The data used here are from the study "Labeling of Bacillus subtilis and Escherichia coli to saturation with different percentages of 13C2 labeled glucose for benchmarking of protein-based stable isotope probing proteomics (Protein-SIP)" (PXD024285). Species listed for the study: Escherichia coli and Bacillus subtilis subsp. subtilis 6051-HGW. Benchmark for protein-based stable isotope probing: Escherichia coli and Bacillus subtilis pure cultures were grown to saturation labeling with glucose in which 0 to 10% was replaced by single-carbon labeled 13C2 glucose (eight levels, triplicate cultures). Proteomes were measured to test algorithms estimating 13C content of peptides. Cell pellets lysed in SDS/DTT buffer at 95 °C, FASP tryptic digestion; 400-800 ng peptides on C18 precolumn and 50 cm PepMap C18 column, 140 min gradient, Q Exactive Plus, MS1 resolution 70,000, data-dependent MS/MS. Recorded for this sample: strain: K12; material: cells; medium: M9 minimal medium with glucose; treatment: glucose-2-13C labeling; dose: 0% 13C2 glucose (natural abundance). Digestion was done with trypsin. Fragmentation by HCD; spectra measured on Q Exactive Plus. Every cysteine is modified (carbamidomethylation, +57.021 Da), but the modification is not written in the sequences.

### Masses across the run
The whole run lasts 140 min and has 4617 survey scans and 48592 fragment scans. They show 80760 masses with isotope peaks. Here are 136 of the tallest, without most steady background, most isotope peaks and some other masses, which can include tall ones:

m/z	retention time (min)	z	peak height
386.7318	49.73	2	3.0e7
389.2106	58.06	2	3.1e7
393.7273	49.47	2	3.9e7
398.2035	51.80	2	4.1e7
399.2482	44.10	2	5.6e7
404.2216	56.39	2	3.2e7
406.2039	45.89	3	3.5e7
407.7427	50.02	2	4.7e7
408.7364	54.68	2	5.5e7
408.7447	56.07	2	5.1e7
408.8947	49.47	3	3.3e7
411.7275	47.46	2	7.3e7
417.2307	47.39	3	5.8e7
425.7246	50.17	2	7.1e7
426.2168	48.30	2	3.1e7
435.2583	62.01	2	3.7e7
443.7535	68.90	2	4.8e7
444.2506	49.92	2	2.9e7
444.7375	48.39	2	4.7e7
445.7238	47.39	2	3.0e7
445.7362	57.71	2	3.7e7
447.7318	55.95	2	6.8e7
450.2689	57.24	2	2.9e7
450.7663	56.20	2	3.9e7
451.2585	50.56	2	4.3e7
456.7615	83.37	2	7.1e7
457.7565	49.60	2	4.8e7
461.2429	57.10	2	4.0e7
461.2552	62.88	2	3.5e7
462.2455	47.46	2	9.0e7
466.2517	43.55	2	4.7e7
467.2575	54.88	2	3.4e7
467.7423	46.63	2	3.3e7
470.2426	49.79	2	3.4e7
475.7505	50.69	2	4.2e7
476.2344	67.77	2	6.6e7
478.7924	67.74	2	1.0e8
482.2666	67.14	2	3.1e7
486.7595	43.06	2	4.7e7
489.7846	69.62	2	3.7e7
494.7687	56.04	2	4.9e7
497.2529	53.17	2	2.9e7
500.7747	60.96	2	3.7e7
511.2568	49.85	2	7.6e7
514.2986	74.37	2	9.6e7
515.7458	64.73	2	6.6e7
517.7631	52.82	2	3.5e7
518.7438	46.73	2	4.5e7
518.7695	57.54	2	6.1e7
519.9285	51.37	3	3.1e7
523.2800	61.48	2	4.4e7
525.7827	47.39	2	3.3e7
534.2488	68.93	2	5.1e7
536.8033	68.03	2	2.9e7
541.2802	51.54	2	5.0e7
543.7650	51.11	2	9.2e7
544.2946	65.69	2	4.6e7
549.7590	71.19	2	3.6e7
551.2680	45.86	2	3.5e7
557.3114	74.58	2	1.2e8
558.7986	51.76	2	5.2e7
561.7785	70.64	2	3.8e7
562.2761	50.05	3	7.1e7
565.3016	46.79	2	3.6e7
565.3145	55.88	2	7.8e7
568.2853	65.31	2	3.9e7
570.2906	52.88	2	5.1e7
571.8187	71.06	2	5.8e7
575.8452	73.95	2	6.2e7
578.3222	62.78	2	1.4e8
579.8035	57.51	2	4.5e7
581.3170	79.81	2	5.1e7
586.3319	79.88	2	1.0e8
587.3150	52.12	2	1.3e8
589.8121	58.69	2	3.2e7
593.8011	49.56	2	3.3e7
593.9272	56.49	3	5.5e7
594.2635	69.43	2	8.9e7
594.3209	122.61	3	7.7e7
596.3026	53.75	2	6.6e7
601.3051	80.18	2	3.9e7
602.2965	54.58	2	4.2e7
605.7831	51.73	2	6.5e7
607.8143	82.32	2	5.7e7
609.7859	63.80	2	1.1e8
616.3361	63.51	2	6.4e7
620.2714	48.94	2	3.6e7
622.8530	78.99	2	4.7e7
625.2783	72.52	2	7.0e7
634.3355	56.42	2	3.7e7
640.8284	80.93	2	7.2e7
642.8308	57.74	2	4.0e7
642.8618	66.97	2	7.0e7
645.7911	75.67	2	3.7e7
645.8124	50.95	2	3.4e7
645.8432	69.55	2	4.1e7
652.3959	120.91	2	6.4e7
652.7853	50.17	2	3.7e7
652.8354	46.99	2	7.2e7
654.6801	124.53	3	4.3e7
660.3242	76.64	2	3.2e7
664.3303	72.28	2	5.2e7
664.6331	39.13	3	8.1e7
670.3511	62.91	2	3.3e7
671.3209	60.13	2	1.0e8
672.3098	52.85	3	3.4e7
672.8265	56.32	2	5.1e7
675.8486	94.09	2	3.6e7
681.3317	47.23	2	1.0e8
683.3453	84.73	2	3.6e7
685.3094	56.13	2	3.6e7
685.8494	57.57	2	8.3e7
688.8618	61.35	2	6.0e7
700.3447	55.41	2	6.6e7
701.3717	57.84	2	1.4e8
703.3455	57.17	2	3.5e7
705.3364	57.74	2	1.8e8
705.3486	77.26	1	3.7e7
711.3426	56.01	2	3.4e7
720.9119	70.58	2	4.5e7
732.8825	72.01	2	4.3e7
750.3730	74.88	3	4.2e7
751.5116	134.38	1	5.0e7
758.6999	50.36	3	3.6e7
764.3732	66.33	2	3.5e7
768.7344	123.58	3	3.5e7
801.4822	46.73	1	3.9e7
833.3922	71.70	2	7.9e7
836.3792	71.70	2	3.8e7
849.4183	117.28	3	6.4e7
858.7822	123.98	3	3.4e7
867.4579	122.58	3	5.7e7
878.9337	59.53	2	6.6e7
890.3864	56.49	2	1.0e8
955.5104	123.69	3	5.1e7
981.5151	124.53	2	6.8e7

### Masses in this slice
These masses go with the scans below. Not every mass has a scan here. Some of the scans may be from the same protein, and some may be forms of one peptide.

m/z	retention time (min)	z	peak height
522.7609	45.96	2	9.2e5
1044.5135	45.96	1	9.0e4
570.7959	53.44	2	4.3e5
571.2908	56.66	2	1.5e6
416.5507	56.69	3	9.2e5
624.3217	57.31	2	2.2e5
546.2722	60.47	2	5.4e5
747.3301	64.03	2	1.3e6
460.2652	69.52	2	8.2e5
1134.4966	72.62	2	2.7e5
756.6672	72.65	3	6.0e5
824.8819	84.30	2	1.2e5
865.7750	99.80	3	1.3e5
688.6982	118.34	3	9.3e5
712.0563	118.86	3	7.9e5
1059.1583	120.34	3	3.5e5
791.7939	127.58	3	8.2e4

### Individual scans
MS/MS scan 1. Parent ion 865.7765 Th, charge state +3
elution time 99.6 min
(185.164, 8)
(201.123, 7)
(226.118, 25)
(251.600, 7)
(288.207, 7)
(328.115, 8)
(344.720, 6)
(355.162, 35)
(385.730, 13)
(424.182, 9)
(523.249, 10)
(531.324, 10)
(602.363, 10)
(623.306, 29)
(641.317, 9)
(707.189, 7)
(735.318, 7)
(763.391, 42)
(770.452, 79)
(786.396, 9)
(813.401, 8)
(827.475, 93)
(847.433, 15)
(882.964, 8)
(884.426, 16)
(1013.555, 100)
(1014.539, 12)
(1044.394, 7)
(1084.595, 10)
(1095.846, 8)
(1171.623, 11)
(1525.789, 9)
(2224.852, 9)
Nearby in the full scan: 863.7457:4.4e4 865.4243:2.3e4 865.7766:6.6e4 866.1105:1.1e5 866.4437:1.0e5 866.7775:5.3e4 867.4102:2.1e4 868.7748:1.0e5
Fragment matches: 531.324 y5, 602.363 y6 +A, 770.452 y8 +PA, 385.730 y8 2+, 827.475 y9 +G, 1013.555 y10 +W, 1084.595 y11 +A, 1171.623 y12 +S, 1525.789 y15 +PQE, 763.391 y15 2+, 847.433 y17 2+ +PA, 882.964 y18 2+ +A, 328.115 b3-H2O, 641.317 b6-H2O, 813.401 b8-H2O, 201.123 internal TV, 226.118 internal PQ, 355.162 internal PQE, 523.249 internal PAPQE
Proposed peptides:
  EDTITVTAAPAPQESAWGPAATIAAR (prob. 0.90)
From: Ferrichrome outer membrane transporter/phage receptor (fhuA, P06971)

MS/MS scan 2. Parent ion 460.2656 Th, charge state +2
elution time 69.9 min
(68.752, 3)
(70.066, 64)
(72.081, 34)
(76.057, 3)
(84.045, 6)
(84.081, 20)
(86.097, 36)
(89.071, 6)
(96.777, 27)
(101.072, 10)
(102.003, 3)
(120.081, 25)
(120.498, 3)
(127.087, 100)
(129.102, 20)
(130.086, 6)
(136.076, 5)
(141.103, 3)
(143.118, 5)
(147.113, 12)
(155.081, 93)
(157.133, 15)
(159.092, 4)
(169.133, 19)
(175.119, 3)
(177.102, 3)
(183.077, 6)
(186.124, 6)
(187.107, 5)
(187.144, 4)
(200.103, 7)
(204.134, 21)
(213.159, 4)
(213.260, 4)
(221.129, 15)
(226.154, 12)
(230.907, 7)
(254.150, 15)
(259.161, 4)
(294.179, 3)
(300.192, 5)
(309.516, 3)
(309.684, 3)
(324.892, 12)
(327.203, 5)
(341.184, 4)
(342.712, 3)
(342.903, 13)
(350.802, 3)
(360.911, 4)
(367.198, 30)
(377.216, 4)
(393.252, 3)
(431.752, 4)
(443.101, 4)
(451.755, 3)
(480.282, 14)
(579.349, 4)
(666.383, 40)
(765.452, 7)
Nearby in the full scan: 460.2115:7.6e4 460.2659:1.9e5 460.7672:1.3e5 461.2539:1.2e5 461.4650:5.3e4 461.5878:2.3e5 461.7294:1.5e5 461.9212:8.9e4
Fragment matches: 147.113 y1 +K, 204.134 y2 +G, 367.198 y3 +Y, 480.282 y4 +L, 579.349 y5 +V, 666.383 y6 +S, 765.452 y7 +V, 431.752 y8 2+ +P, 155.081 b2 +GP, 254.150 b3 +V, 341.184 b4 +S, 129.102 y1-H2O, 130.086 y1-NH3, 186.124 y2-H2O, 187.107 y2-NH3, 127.087 a2, 226.154 a3, 451.755 parent-NH3 2+, 213.159 internal VL, 300.192 internal SVL, 70.066 imm(P), 72.081 imm(V), 84.081 imm(K-NH3), 86.097 imm(L/I), 136.076 imm(Y)
Proposed peptides:
  GPVSVLYGK (prob. 0.99)
From: Ferrichrome outer membrane transporter/phage receptor (fhuA, P06971)

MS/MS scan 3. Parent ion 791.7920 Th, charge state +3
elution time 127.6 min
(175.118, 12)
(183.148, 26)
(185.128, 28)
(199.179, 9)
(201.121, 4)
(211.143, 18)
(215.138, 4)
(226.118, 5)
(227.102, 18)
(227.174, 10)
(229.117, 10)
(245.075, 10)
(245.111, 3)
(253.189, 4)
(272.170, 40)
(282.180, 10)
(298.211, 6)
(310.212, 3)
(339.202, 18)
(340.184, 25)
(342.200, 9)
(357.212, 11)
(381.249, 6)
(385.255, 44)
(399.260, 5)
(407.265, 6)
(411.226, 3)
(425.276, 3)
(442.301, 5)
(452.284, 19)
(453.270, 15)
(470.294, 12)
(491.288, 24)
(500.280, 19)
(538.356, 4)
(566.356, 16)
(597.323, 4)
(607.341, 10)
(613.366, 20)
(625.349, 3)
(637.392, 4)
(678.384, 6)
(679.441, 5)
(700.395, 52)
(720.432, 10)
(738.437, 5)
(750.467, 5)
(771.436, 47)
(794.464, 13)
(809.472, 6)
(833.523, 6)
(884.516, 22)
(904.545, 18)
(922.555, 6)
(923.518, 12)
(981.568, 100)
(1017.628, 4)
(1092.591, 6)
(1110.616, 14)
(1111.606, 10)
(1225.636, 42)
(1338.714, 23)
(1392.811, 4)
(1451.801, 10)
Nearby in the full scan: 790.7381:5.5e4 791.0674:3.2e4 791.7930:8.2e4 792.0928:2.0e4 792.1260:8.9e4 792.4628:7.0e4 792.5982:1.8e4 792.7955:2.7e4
Fragment matches: 175.118 y1 +R, 272.170 y2 +P, 385.255 y3 +I, 500.280 y4 +D, 613.366 y5 +L, 700.395 y6 +S, 771.436 y7 +A, 884.516 y8 +L, 981.568 y9 +P, 491.288 y9 2+, 1110.616 y10 +E, 1225.636 y11 +D, 1338.714 y12 +L, 1451.801 y13 +L, 185.128 b2 +AL, 298.211 b3 +L, 399.260 b4 +T, 470.294 b5 +A, 809.472 b8 +PEL, 922.555 b9 +L, 1092.591 y10-H2O, 381.249 b4-H2O, 452.284 b5-H2O, 678.384 b7-H2O, 904.545 b9-H2O, 1017.628 b10-H2O, 442.301 a5, 183.148 internal PL-CO, 199.179 internal LL-CO, 201.121 internal SL, 211.143 internal PL, 215.138 internal LT, 227.102 internal PE, 227.174 internal LL, 229.117 internal LD, 245.075 internal DE, 282.180 internal PLA, 340.184 internal PEL, 342.200 internal LLD, 453.270 internal PELL, 566.356 internal PELLL, 597.323 internal PLASLD
Proposed peptides:
  ALLTAPELLLLDEPLASLDIPR (prob. 0.99)
From: Molybdenum import ATP-binding protein ModC (modC, Q8X4V7)

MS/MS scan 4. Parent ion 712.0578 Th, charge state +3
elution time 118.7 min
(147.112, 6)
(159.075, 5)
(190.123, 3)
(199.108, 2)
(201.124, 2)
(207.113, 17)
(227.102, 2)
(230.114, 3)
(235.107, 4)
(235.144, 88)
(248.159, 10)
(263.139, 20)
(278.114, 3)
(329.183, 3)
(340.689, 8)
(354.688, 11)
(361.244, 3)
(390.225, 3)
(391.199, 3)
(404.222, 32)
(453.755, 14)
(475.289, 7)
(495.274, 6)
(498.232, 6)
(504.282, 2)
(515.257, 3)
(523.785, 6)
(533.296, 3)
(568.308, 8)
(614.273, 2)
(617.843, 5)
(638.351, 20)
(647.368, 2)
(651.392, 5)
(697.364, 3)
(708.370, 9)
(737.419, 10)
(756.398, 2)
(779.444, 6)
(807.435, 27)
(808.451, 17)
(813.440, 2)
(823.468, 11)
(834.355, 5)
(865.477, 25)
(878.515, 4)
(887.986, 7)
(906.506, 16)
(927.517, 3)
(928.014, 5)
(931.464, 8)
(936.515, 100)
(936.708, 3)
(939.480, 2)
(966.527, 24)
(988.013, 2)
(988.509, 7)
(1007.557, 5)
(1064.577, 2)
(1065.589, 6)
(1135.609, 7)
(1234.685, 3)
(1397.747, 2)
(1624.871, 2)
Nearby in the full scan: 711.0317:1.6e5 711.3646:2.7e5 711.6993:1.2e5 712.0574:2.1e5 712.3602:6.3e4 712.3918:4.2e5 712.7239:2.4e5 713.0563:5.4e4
Fragment matches: 147.112 y1 +K, 248.159 y2 +T, 361.244 y3 +L, 475.289 y4 +N, 638.351 y5 +Y, 737.419 y6 +V, 808.451 y7 +A, 865.477 y8 +G, 966.527 y9 +T, 1065.589 y10 +V, 533.296 y10 2+, 823.468 y15 2+, 887.986 y16 2+ +E, 936.515 y17 2+ +P, 263.139 b2 +YV, 1397.747 b13, 927.517 y17-H2O 2+, 928.014 y17-NH3 2+, 235.144 a2, 159.075 internal TG, 199.108 internal PE-CO, 201.124 internal VT, 227.102 internal PE, 230.114 internal TGA, 278.114 internal YN, 329.183 internal NLT, 391.199 internal YNL, 498.232 internal PEDR, 708.370 internal PEDRPI
Proposed peptides:
  YVPEDRPIVVTGAVYNLTK (prob. 0.99)
From: Ferrichrome outer membrane transporter/phage receptor (fhuA, P06971)

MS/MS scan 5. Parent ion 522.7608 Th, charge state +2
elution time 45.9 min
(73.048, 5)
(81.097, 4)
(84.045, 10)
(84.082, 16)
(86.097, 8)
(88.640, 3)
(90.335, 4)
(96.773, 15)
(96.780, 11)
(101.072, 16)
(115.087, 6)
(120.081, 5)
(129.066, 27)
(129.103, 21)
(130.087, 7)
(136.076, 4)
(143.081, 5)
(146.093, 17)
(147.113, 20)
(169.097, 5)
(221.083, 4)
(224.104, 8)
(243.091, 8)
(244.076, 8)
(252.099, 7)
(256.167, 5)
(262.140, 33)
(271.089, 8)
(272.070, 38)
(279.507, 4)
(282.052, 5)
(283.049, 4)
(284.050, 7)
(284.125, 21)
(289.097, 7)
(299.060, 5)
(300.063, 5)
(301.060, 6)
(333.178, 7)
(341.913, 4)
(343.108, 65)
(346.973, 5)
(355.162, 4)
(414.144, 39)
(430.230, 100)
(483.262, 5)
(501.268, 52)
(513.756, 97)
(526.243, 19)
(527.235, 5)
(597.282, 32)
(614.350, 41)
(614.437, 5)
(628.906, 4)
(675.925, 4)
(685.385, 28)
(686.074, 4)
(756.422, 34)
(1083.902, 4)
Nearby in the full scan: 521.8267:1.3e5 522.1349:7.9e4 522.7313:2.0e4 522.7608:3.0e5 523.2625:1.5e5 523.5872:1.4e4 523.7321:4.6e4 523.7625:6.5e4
Fragment matches: 147.113 y1 +K, 262.140 y2 +D, 333.178 y3 +A, 430.230 y4 +P, 501.268 y5 +A, 614.350 y6 +L, 685.385 y7 +A, 756.422 y8 +A, 289.097 b2 +QC, 129.103 y1-H2O, 130.087 y1-NH3, 483.262 y5-H2O, 271.089 b2-H2O, 272.070 b2-NH3, 343.108 b3-NH3, 414.144 b4-NH3, 526.243 b5-H2O, 527.235 b5-NH3, 597.282 b6-H2O, 101.072 a1, 513.756 parent-H2O 2+, 115.087 internal AA-CO, 143.081 internal AA, 169.097 internal AP, 256.167 internal AAL, 284.125 internal PAD, 355.162 internal APAD, 84.045 imm(Q-NH3), 84.082 imm(K-NH3), 86.097 imm(L/I)
Proposed peptides:
  QCAALAPADK (prob. 0.99)
From: Ferrichrome outer membrane transporter/phage receptor (fhuA, P06971)

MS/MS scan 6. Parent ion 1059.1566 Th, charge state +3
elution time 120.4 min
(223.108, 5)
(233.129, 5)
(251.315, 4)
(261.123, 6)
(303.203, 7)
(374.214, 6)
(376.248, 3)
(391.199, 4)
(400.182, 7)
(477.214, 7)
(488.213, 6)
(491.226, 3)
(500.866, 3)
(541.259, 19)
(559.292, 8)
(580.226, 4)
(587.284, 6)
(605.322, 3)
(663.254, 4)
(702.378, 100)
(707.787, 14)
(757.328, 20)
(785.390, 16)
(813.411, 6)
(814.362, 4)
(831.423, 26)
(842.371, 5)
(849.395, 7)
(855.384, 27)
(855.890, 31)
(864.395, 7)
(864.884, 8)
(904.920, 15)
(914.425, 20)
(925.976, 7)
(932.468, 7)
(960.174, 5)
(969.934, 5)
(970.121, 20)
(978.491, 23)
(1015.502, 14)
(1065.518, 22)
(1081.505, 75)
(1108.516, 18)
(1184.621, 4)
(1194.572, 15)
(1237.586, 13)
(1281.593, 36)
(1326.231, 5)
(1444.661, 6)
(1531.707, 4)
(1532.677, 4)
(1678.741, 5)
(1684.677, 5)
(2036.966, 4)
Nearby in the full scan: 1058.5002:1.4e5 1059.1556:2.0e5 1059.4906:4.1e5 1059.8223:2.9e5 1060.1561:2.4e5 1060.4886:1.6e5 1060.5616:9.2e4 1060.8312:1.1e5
Fragment matches: 303.203 y3 +VGK, 605.322 y6 +SSQ, 702.378 y7 +P, 831.423 y8 +E, 978.491 y9 +F, 1065.518 y10 +S, 1194.572 y11 +E, 1281.593 y12 +S, 1444.661 y13 +Y, 1531.707 y14 +S, 1678.741 y15 +F, 969.934 y17 2+ +PY, 491.226 b5, 1237.586 b12, 813.411 y8-H2O, 587.284 b6-NH3, 391.199 internal NYL, 400.182 internal PSSQ
Proposed peptides:
  GGVNYLFDNGVTPYFSYSESFEPSSQVGK (prob. 0.90)
From: Ferrichrome outer membrane transporter/phage receptor (fhuA, P06971)

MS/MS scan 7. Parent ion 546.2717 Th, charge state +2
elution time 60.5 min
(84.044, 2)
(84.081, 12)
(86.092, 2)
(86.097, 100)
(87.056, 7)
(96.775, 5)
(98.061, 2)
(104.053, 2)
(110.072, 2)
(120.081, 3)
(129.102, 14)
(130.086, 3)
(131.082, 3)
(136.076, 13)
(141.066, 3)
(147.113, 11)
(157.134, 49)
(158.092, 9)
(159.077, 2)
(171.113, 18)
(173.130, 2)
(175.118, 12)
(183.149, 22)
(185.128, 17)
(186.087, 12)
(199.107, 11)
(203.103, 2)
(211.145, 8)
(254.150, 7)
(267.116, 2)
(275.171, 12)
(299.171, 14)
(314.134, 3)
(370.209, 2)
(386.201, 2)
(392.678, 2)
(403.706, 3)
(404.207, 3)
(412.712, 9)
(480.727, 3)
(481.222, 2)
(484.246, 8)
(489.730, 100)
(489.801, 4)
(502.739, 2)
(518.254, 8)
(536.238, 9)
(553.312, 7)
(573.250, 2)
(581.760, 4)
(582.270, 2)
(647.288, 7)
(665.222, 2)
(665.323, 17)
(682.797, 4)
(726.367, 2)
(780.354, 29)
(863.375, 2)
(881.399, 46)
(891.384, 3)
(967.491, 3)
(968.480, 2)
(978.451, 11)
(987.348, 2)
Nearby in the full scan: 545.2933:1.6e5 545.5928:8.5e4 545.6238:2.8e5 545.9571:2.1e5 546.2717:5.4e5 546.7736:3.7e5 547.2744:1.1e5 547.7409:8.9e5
Fragment matches: 147.113 y1 +K, 275.171 y3 +GA, 404.207 y4 +E, 518.254 y5 +N, 665.323 y6 +F, 780.354 y7 +D, 881.399 y8 +T, 978.451 y9 +P, 489.730 y9 2+, 211.145 b2 +LP, 129.102 y1-H2O, 130.086 y1-NH3, 386.201 y4-H2O, 480.727 y9-H2O 2+, 481.222 y9-NH3 2+, 183.149 a2, 171.113 internal PT-CO, 199.107 internal PT, 314.134 internal PTD, 84.044 imm(E-H2O), 84.081 imm(K-NH3), 86.097 imm(L/I), 87.056 imm(N), 120.081 imm(F)
Proposed peptides:
  LPTDFNEGAK (prob. 0.99)
From: Ferrichrome outer membrane transporter/phage receptor (fhuA, P06971)

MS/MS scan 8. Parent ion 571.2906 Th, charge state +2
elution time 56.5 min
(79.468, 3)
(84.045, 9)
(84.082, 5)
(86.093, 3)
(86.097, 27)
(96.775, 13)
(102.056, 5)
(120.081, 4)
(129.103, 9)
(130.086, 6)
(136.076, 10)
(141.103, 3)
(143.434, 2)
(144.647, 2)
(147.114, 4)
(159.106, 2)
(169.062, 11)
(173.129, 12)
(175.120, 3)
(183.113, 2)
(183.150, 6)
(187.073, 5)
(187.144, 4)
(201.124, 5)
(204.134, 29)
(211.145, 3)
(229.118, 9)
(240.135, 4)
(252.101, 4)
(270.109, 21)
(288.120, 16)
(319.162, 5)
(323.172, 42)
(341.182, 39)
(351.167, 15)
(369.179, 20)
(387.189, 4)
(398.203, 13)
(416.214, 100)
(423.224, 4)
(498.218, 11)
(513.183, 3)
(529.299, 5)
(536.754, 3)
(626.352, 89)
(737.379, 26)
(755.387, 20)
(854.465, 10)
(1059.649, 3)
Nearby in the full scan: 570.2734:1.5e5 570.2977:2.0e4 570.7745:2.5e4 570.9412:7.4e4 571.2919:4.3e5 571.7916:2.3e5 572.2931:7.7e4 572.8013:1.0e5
Fragment matches: 147.114 y1 +K, 204.134 y2 +G, 319.162 y3 +N(deam), 416.214 y4 +P, 529.299 y5 +L, 626.352 y6 +P, 755.387 y7 +E, 854.465 y8 +V, 187.073 b2 +EG, 288.120 b3 +T, 387.189 b4 +V, 129.103 y1-H2O, 130.086 y1-NH3, 398.203 y4-H2O, 737.379 y7-H2O, 169.062 b2-H2O, 270.109 b3-H2O, 369.179 b4-H2O, 498.218 b5-H2O, 102.056 a1, 173.129 internal TV-CO, 183.113 internal TV-H2O, 183.150 internal PL-CO, 201.124 internal TV, 211.145 internal PL, 229.118 internal VE, 423.224 internal PLPN(deam), 84.045 imm(E-H2O), 84.082 imm(K-NH3), 86.097 imm(L/I)
Proposed peptides:
  EGTVEPLPN(deam)GK (prob. 0.99)
From: Ferrichrome outer membrane transporter/phage receptor (fhuA, P06971)

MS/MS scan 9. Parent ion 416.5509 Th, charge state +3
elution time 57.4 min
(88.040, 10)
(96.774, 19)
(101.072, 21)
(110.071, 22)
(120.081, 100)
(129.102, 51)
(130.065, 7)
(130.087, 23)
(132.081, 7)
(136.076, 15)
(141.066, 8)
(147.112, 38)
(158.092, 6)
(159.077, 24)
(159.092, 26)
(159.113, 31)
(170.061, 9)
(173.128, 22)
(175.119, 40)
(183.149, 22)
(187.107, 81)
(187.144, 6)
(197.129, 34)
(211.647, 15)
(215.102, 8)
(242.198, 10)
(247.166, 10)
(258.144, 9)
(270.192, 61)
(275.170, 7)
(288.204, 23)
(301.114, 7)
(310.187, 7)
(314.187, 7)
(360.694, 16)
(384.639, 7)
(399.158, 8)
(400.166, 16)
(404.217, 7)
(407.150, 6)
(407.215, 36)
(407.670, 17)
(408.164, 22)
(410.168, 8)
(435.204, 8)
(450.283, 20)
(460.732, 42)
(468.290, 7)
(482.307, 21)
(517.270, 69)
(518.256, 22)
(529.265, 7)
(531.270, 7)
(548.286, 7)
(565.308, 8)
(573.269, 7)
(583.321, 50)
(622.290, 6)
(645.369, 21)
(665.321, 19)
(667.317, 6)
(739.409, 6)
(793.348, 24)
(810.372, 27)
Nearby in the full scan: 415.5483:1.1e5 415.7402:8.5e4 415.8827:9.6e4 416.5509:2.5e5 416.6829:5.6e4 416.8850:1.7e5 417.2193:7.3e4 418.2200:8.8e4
Compared with scan 7, this peptide measures about 156.10 Da heavier. The peaks in common include scan 7's y1, y3, y4, y5 and y6.
Fragment matches: 147.112 y1 +K, 275.170 y3 +GA, 404.217 y4 +E, 518.256 y5 +N, 665.321 y6 +F, 270.192 b2 +RL, 468.290 b4 +PT, 583.321 b5 +D, 129.102 y1-H2O, 130.087 y1-NH3, 258.144 y3-NH3, 175.119 b3-H2O 2+, 450.283 b4-H2O, 565.308 b5-H2O, 242.198 a2, 301.114 internal NEG, 88.040 imm(D), 120.081 imm(F)
Proposed peptides:
  RLPTDFNEGAK (prob. 0.99)
From: Ferrichrome outer membrane transporter/phage receptor (fhuA, P06971)

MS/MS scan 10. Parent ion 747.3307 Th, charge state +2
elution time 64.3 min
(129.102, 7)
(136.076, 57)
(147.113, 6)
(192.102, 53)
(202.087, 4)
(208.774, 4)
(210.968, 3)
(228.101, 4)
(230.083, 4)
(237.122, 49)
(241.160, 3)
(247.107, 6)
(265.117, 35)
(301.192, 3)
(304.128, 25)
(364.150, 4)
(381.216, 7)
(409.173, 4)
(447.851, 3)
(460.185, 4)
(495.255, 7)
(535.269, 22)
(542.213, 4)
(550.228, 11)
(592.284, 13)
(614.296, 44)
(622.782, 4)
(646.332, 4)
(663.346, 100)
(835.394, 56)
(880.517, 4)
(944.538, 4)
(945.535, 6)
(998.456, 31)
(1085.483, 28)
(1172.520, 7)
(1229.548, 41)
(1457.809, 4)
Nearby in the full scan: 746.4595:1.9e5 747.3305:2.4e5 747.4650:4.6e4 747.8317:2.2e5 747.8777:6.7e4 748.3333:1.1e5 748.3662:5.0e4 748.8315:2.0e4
Fragment matches: 147.113 y1 +K, 381.216 y3 +SF, 495.255 y4 +N, 663.346 y6 +PA, 835.394 y8 +GD, 998.456 y9 +Y, 1085.483 y10 +S, 1172.520 y11 +S, 1229.548 y12 +G, 265.117 b2 +YT, 409.173 b4 +GS, 129.102 y1-H2O, 247.107 b2-H2O, 304.128 b3-H2O, 237.122 a2, 136.076 imm(Y)
Proposed peptides:
  YTGSSYGDPANSFK (prob. 0.99)
From: Ferrichrome outer membrane transporter/phage receptor (fhuA, P06971)

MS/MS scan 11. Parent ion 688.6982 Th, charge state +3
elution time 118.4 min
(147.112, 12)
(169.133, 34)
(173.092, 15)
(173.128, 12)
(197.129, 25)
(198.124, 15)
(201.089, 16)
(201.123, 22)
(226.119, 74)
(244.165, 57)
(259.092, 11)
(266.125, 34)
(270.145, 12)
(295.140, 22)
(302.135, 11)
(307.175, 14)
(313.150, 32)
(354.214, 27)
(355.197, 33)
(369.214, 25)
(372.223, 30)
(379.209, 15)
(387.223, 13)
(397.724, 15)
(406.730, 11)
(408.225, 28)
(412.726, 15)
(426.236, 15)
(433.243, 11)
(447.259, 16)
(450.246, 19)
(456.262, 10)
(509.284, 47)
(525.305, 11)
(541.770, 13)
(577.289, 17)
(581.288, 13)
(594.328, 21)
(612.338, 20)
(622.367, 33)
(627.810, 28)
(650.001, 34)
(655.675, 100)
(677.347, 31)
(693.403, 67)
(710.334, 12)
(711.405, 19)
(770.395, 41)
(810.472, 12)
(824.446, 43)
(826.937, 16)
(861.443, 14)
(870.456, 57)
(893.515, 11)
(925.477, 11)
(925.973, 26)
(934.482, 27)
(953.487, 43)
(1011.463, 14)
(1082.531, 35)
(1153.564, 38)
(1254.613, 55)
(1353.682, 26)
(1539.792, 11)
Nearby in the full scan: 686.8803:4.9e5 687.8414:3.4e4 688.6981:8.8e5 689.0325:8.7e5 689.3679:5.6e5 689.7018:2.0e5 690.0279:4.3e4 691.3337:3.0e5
Fragment matches: 147.112 y1 +K, 244.165 y2 +P, 372.223 y3 +Q, 509.284 y4 +H, 622.367 y5 +L, 693.403 y6 +A, 824.446 y7 +M, 412.726 y7 2+, 953.487 y8 +E, 1082.531 y9 +E, 541.770 y9 2+, 1153.564 y10 +A, 577.289 y10 2+, 1254.613 y11 +T, 627.810 y11 2+, 1353.682 y12 +V, 677.347 y12 2+, 1539.792 y14 +SV, 770.395 y14 2+, 826.937 y15 2+ +I, 870.456 y16 2+ +S, 934.482 y17 2+ +Q, 655.675 y18 3+ +P, 197.129 b2 +VP, 525.305 b5 +QSI, 612.338 b6 +S, 711.405 b7 +V, 810.472 b8 +V, 354.214 y3-H2O, 355.197 y3-NH3, 861.443 y16-H2O 2+, 925.477 y17-H2O 2+, 925.973 y17-NH3 2+, 307.175 b3-H2O, 594.328 b6-H2O, 893.515 b9-H2O, 169.133 a2, 173.092 internal TA, 173.128 internal SI-CO, 198.124 internal PQ-CO, 201.089 internal AE, 201.123 internal SI, 226.119 internal PQ, 259.092 internal EE, 266.125 internal HQ, 295.140 internal PQS-H2O, 302.135 internal TAE, 313.150 internal PQS, 379.209 internal LHQ, 387.223 internal SISV, 426.236 internal PQSI, 450.246 internal ALHQ
Proposed peptides:
  VPQSISVVTAEEMALHQPK (prob. 0.99)
From: Ferrichrome outer membrane transporter/phage receptor (fhuA, P06971)

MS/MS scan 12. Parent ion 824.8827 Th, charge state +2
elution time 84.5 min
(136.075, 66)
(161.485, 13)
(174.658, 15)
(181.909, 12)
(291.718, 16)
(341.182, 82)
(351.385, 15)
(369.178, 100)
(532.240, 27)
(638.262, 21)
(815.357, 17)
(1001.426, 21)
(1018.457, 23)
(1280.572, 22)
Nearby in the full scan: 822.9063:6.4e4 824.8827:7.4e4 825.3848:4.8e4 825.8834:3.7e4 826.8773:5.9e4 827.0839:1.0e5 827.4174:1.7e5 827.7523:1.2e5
Fragment matches: 1018.457 y8, 1280.572 y10 +YV, 369.178 b4, 532.240 b5 +Y, 1001.426 y8-NH3, 341.182 a4, 136.075 imm(Y)
Proposed peptides:
  (pyro)-QTGVYVQDQAQWDK (prob. 0.60)
From: Ferrichrome outer membrane transporter/phage receptor (fhuA, P06971), if the peptide is right

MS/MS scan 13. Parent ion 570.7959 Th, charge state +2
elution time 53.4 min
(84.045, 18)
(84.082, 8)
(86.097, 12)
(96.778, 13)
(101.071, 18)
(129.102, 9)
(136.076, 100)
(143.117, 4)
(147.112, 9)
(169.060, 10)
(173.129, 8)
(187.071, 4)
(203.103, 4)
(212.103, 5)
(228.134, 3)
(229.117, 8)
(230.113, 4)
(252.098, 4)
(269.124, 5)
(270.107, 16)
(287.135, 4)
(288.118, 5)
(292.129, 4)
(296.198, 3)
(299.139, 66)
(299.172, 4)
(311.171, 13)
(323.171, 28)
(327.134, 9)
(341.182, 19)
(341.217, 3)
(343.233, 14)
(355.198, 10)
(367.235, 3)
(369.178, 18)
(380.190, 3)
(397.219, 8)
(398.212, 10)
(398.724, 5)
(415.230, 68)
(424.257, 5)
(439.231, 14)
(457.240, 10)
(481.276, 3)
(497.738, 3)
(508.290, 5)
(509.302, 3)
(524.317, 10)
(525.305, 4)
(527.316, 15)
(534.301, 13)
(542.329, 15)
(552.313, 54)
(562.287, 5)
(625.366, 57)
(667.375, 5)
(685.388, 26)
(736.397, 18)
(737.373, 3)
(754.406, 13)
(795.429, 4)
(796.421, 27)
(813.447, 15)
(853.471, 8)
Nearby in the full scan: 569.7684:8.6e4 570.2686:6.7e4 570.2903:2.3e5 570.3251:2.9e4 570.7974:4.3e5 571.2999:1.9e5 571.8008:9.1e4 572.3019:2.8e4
Relative to scan 8, this peptide measures about 0.99 Da lighter. Shared peaks include that scan's b2, b3 and y1. Moved by the same mass: that scan's y4 to 415.230, y6 to 625.366, y7 to 754.406, y8 to 853.471.
Fragment matches: 147.112 y1 +K, 415.230 y4 +PNG, 625.366 y6 +PL, 754.406 y7 +E, 853.471 y8 +V, 187.071 b2 +EG, 288.118 b3 +T, 129.102 y1-H2O, 397.219 y4-H2O, 736.397 y7-H2O, 169.060 b2-H2O, 270.107 b3-H2O, 369.178 b4-H2O, 562.287 parent-NH3 2+, 269.124 internal PNG, 84.045 imm(E-H2O), 84.082 imm(K-NH3), 86.097 imm(L/I)
Proposed peptides:
  EGTVEPLPNGK (prob. 0.99)
From: Ferrichrome outer membrane transporter/phage receptor (fhuA, P06971)
Probably co-isolated: YYQGTPSPVK (2+, m/z 570.29): 327.134 b2, 343.233 y3, 527.316 y5, 685.388 y7, 813.447 y8

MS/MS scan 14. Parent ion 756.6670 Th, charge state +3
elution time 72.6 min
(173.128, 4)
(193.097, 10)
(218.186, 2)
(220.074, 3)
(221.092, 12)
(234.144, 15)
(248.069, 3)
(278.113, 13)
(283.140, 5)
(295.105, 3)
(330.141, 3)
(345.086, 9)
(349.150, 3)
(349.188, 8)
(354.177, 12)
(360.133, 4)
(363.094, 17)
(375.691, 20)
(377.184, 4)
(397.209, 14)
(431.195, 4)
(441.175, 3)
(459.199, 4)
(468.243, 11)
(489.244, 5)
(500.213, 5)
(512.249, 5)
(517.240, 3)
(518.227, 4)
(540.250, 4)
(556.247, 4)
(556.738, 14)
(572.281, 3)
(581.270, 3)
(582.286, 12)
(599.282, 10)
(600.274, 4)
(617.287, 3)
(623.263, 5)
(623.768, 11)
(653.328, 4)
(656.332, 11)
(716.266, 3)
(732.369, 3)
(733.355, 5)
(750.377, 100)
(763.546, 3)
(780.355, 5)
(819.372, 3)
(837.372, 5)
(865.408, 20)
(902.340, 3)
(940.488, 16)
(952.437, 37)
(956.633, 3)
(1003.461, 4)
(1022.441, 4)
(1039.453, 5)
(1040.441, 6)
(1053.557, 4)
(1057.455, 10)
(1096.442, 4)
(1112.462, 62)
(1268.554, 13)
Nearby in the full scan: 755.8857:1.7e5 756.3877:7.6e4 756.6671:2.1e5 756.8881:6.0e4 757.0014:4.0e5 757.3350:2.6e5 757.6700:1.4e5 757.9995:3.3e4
Fragment matches: 234.144 y2 +SK, 397.209 y3 +Y, 468.243 y4 +A, 582.286 y5 +N, 653.328 y6 +A, 750.377 y7 +P, 375.691 y7 2+, 865.408 y8 +D, 952.437 y9 +S, 1112.462 y10 +C, 556.738 y10 2+, 1268.554 y12 +GV, 1040.441 y19 2+, 518.227 b5, 617.287 b6 +V, 780.355 b7 +Y, 837.372 b8 +G, 1057.455 b10 +YG, 732.369 y7-H2O, 733.355 y7-NH3, 500.213 b5-H2O, 599.282 b6-H2O, 819.372 b8-H2O, 1039.453 b10-H2O, 193.097 internal YG-CO, 220.074 internal CS-CO, 221.092 internal YG, 248.069 internal CS, 278.113 internal GYG, 283.140 internal PAN, 330.141 internal SQN, 345.086 internal CSD-H2O, 349.150 internal NAY, 354.177 internal PANA, 363.094 internal CSD, 377.184 internal GYGV, 441.175 internal YGYG, 517.240 internal PANAY
Proposed peptides:
  TSQNSVYGYGVCSDPANAYSK (prob. 0.99)
From: Ferrichrome outer membrane transporter/phage receptor (fhuA, P06971)

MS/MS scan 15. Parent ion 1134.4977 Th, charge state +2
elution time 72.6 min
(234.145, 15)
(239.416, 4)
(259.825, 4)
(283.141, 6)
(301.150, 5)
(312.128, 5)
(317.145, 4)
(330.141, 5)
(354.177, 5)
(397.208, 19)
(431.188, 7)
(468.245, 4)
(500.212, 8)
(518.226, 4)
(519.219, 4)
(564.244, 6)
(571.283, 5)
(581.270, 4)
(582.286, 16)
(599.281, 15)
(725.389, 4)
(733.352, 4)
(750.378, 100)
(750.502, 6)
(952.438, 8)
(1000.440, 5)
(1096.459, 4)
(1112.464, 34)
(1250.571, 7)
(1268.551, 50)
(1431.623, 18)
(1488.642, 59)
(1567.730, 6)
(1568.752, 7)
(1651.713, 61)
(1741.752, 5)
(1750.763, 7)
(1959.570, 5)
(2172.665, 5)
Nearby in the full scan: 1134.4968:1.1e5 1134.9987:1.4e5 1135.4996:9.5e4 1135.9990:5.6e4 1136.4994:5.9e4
Same neutral mass as scan 14, in a different charge state and at about the same time. The peaks in common include that scan's y2, y3, y4, y5, y7, y9, y10 and y12.
Fragment matches: 234.145 y2 +SK, 397.208 y3 +Y, 468.245 y4 +A, 582.286 y5 +N, 750.378 y7 +PA, 952.438 y9 +SD, 1112.464 y10 +C, 1268.551 y12 +GV, 1431.623 y13 +Y, 1488.642 y14 +G, 1651.713 y15 +Y, 1750.763 y16 +V, 317.145 b3 +TSQ, 431.188 b4 +N, 518.226 b5 +S, 1000.440 b9, 733.352 y7-NH3, 500.212 b5-H2O, 599.281 b6-H2O, 283.141 internal PAN, 301.150 internal NSV, 312.128 internal SQN-H2O, 330.141 internal SQN, 354.177 internal PANA
Proposed peptides:
  TSQNSVYGYGVCSDPANAYSK (prob. 0.99)
From: Ferrichrome outer membrane transporter/phage receptor (fhuA, P06971)

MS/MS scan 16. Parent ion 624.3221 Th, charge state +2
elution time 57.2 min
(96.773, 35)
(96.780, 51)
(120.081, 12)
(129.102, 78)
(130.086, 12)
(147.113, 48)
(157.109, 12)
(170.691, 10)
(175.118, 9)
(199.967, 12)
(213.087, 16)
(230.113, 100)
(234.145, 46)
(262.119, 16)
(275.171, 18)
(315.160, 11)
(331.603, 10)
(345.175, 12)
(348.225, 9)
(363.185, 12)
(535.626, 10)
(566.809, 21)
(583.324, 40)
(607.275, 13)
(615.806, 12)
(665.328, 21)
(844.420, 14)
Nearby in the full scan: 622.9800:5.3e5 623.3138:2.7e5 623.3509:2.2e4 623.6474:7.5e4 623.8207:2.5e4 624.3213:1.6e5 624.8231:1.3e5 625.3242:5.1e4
The same neutral mass as scan 9, in a different charge state and at about the same time. Shared peaks include scan 9's b5, y1, y3 and y6.
Fragment matches: 147.113 y1 +K, 275.171 y3 +GA, 665.328 y6 +FNE, 583.324 b5, 844.420 b7 +FN, 129.102 y1-H2O, 130.086 y1-NH3, 615.806 parent-NH3 2+, 120.081 imm(F)
Proposed peptides:
  RLPTDFNEGAK (prob. 0.90)
From: Ferrichrome outer membrane transporter/phage receptor (fhuA, P06971)

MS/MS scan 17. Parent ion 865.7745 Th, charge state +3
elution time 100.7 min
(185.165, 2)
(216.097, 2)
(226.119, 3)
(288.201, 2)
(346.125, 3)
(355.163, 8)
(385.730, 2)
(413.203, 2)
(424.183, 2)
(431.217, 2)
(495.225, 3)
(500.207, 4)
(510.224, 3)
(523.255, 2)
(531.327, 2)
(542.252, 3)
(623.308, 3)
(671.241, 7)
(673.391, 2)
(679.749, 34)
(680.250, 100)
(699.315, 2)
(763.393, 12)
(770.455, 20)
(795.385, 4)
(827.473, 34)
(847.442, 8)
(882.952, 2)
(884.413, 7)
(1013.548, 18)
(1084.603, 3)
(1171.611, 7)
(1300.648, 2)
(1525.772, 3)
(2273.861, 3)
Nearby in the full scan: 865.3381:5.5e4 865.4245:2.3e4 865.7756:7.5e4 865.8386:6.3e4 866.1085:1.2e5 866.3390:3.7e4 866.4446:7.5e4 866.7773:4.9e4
The same precursor as scan 1. Recurring here: that scan's y9, y10, y11, y12, y15, y15 2+, y17 2+ and y18 2+.
Fragment matches: 531.327 y5, 673.391 y7 +AA, 770.455 y8 +P, 385.730 y8 2+, 827.473 y9 +G, 1013.548 y10 +W, 1084.603 y11 +A, 1171.611 y12 +S, 1300.648 y13 +E, 1525.772 y15 +PQ, 763.393 y15 2+, 847.442 y17 2+ +PA, 882.952 y18 2+ +A, 346.125 b3 +EDT, 542.252 b5-H2O, 226.119 internal GPA, 355.163 internal PQE, 523.255 internal PAPQE, 699.315 internal PQESAW
Proposed peptides:
  EDTITVTAAPAPQESAWGPAATIAAR (prob. 0.90)
From: Ferrichrome outer membrane transporter/phage receptor (fhuA, P06971)

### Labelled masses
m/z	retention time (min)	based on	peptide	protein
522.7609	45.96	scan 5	QCAALAPADK	fhuA
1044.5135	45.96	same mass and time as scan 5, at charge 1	QCAALAPADK	fhuA
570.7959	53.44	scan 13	EGTVEPLPNGK	fhuA
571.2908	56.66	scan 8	EGTVEPLPN(deam)GK	fhuA
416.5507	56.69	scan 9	RLPTDFNEGAK	fhuA
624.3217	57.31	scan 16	RLPTDFNEGAK	fhuA
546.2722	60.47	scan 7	LPTDFNEGAK	fhuA
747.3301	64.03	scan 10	YTGSSYGDPANSFK	fhuA
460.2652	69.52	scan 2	GPVSVLYGK	fhuA
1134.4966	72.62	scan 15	TSQNSVYGYGVCSDPANAYSK	fhuA
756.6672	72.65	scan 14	TSQNSVYGYGVCSDPANAYSK	fhuA
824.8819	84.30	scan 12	(pyro)-QTGVYVQDQAQWDK (uncertain)	fhuA, if the peptide is right
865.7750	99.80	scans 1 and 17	EDTITVTAAPAPQESAWGPAATIAAR	fhuA
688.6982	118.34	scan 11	VPQSISVVTAEEMALHQPK	fhuA
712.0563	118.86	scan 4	YVPEDRPIVVTGAVYNLTK	fhuA
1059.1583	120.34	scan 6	GGVNYLFDNGVTPYFSYSESFEPSSQVGK	fhuA
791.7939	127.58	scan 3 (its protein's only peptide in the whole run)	ALLTAPELLLLDEPLASLDIPR	modC (rests on one peptide)

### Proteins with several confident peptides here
- Scans 1, 2, 4, 5, 6, 7, 8, 9, 10, 11, 13, 14, 15, 16 and 17: 11 peptides of Ferrichrome outer membrane transporter/phage receptor (fhuA, P06971). These scans cover residues 39-64, 79-97, 167-175, 283-304, 340-370, 513-541, 560-578 and 671-684 of its 747 residues. Scan 12 may belong here too.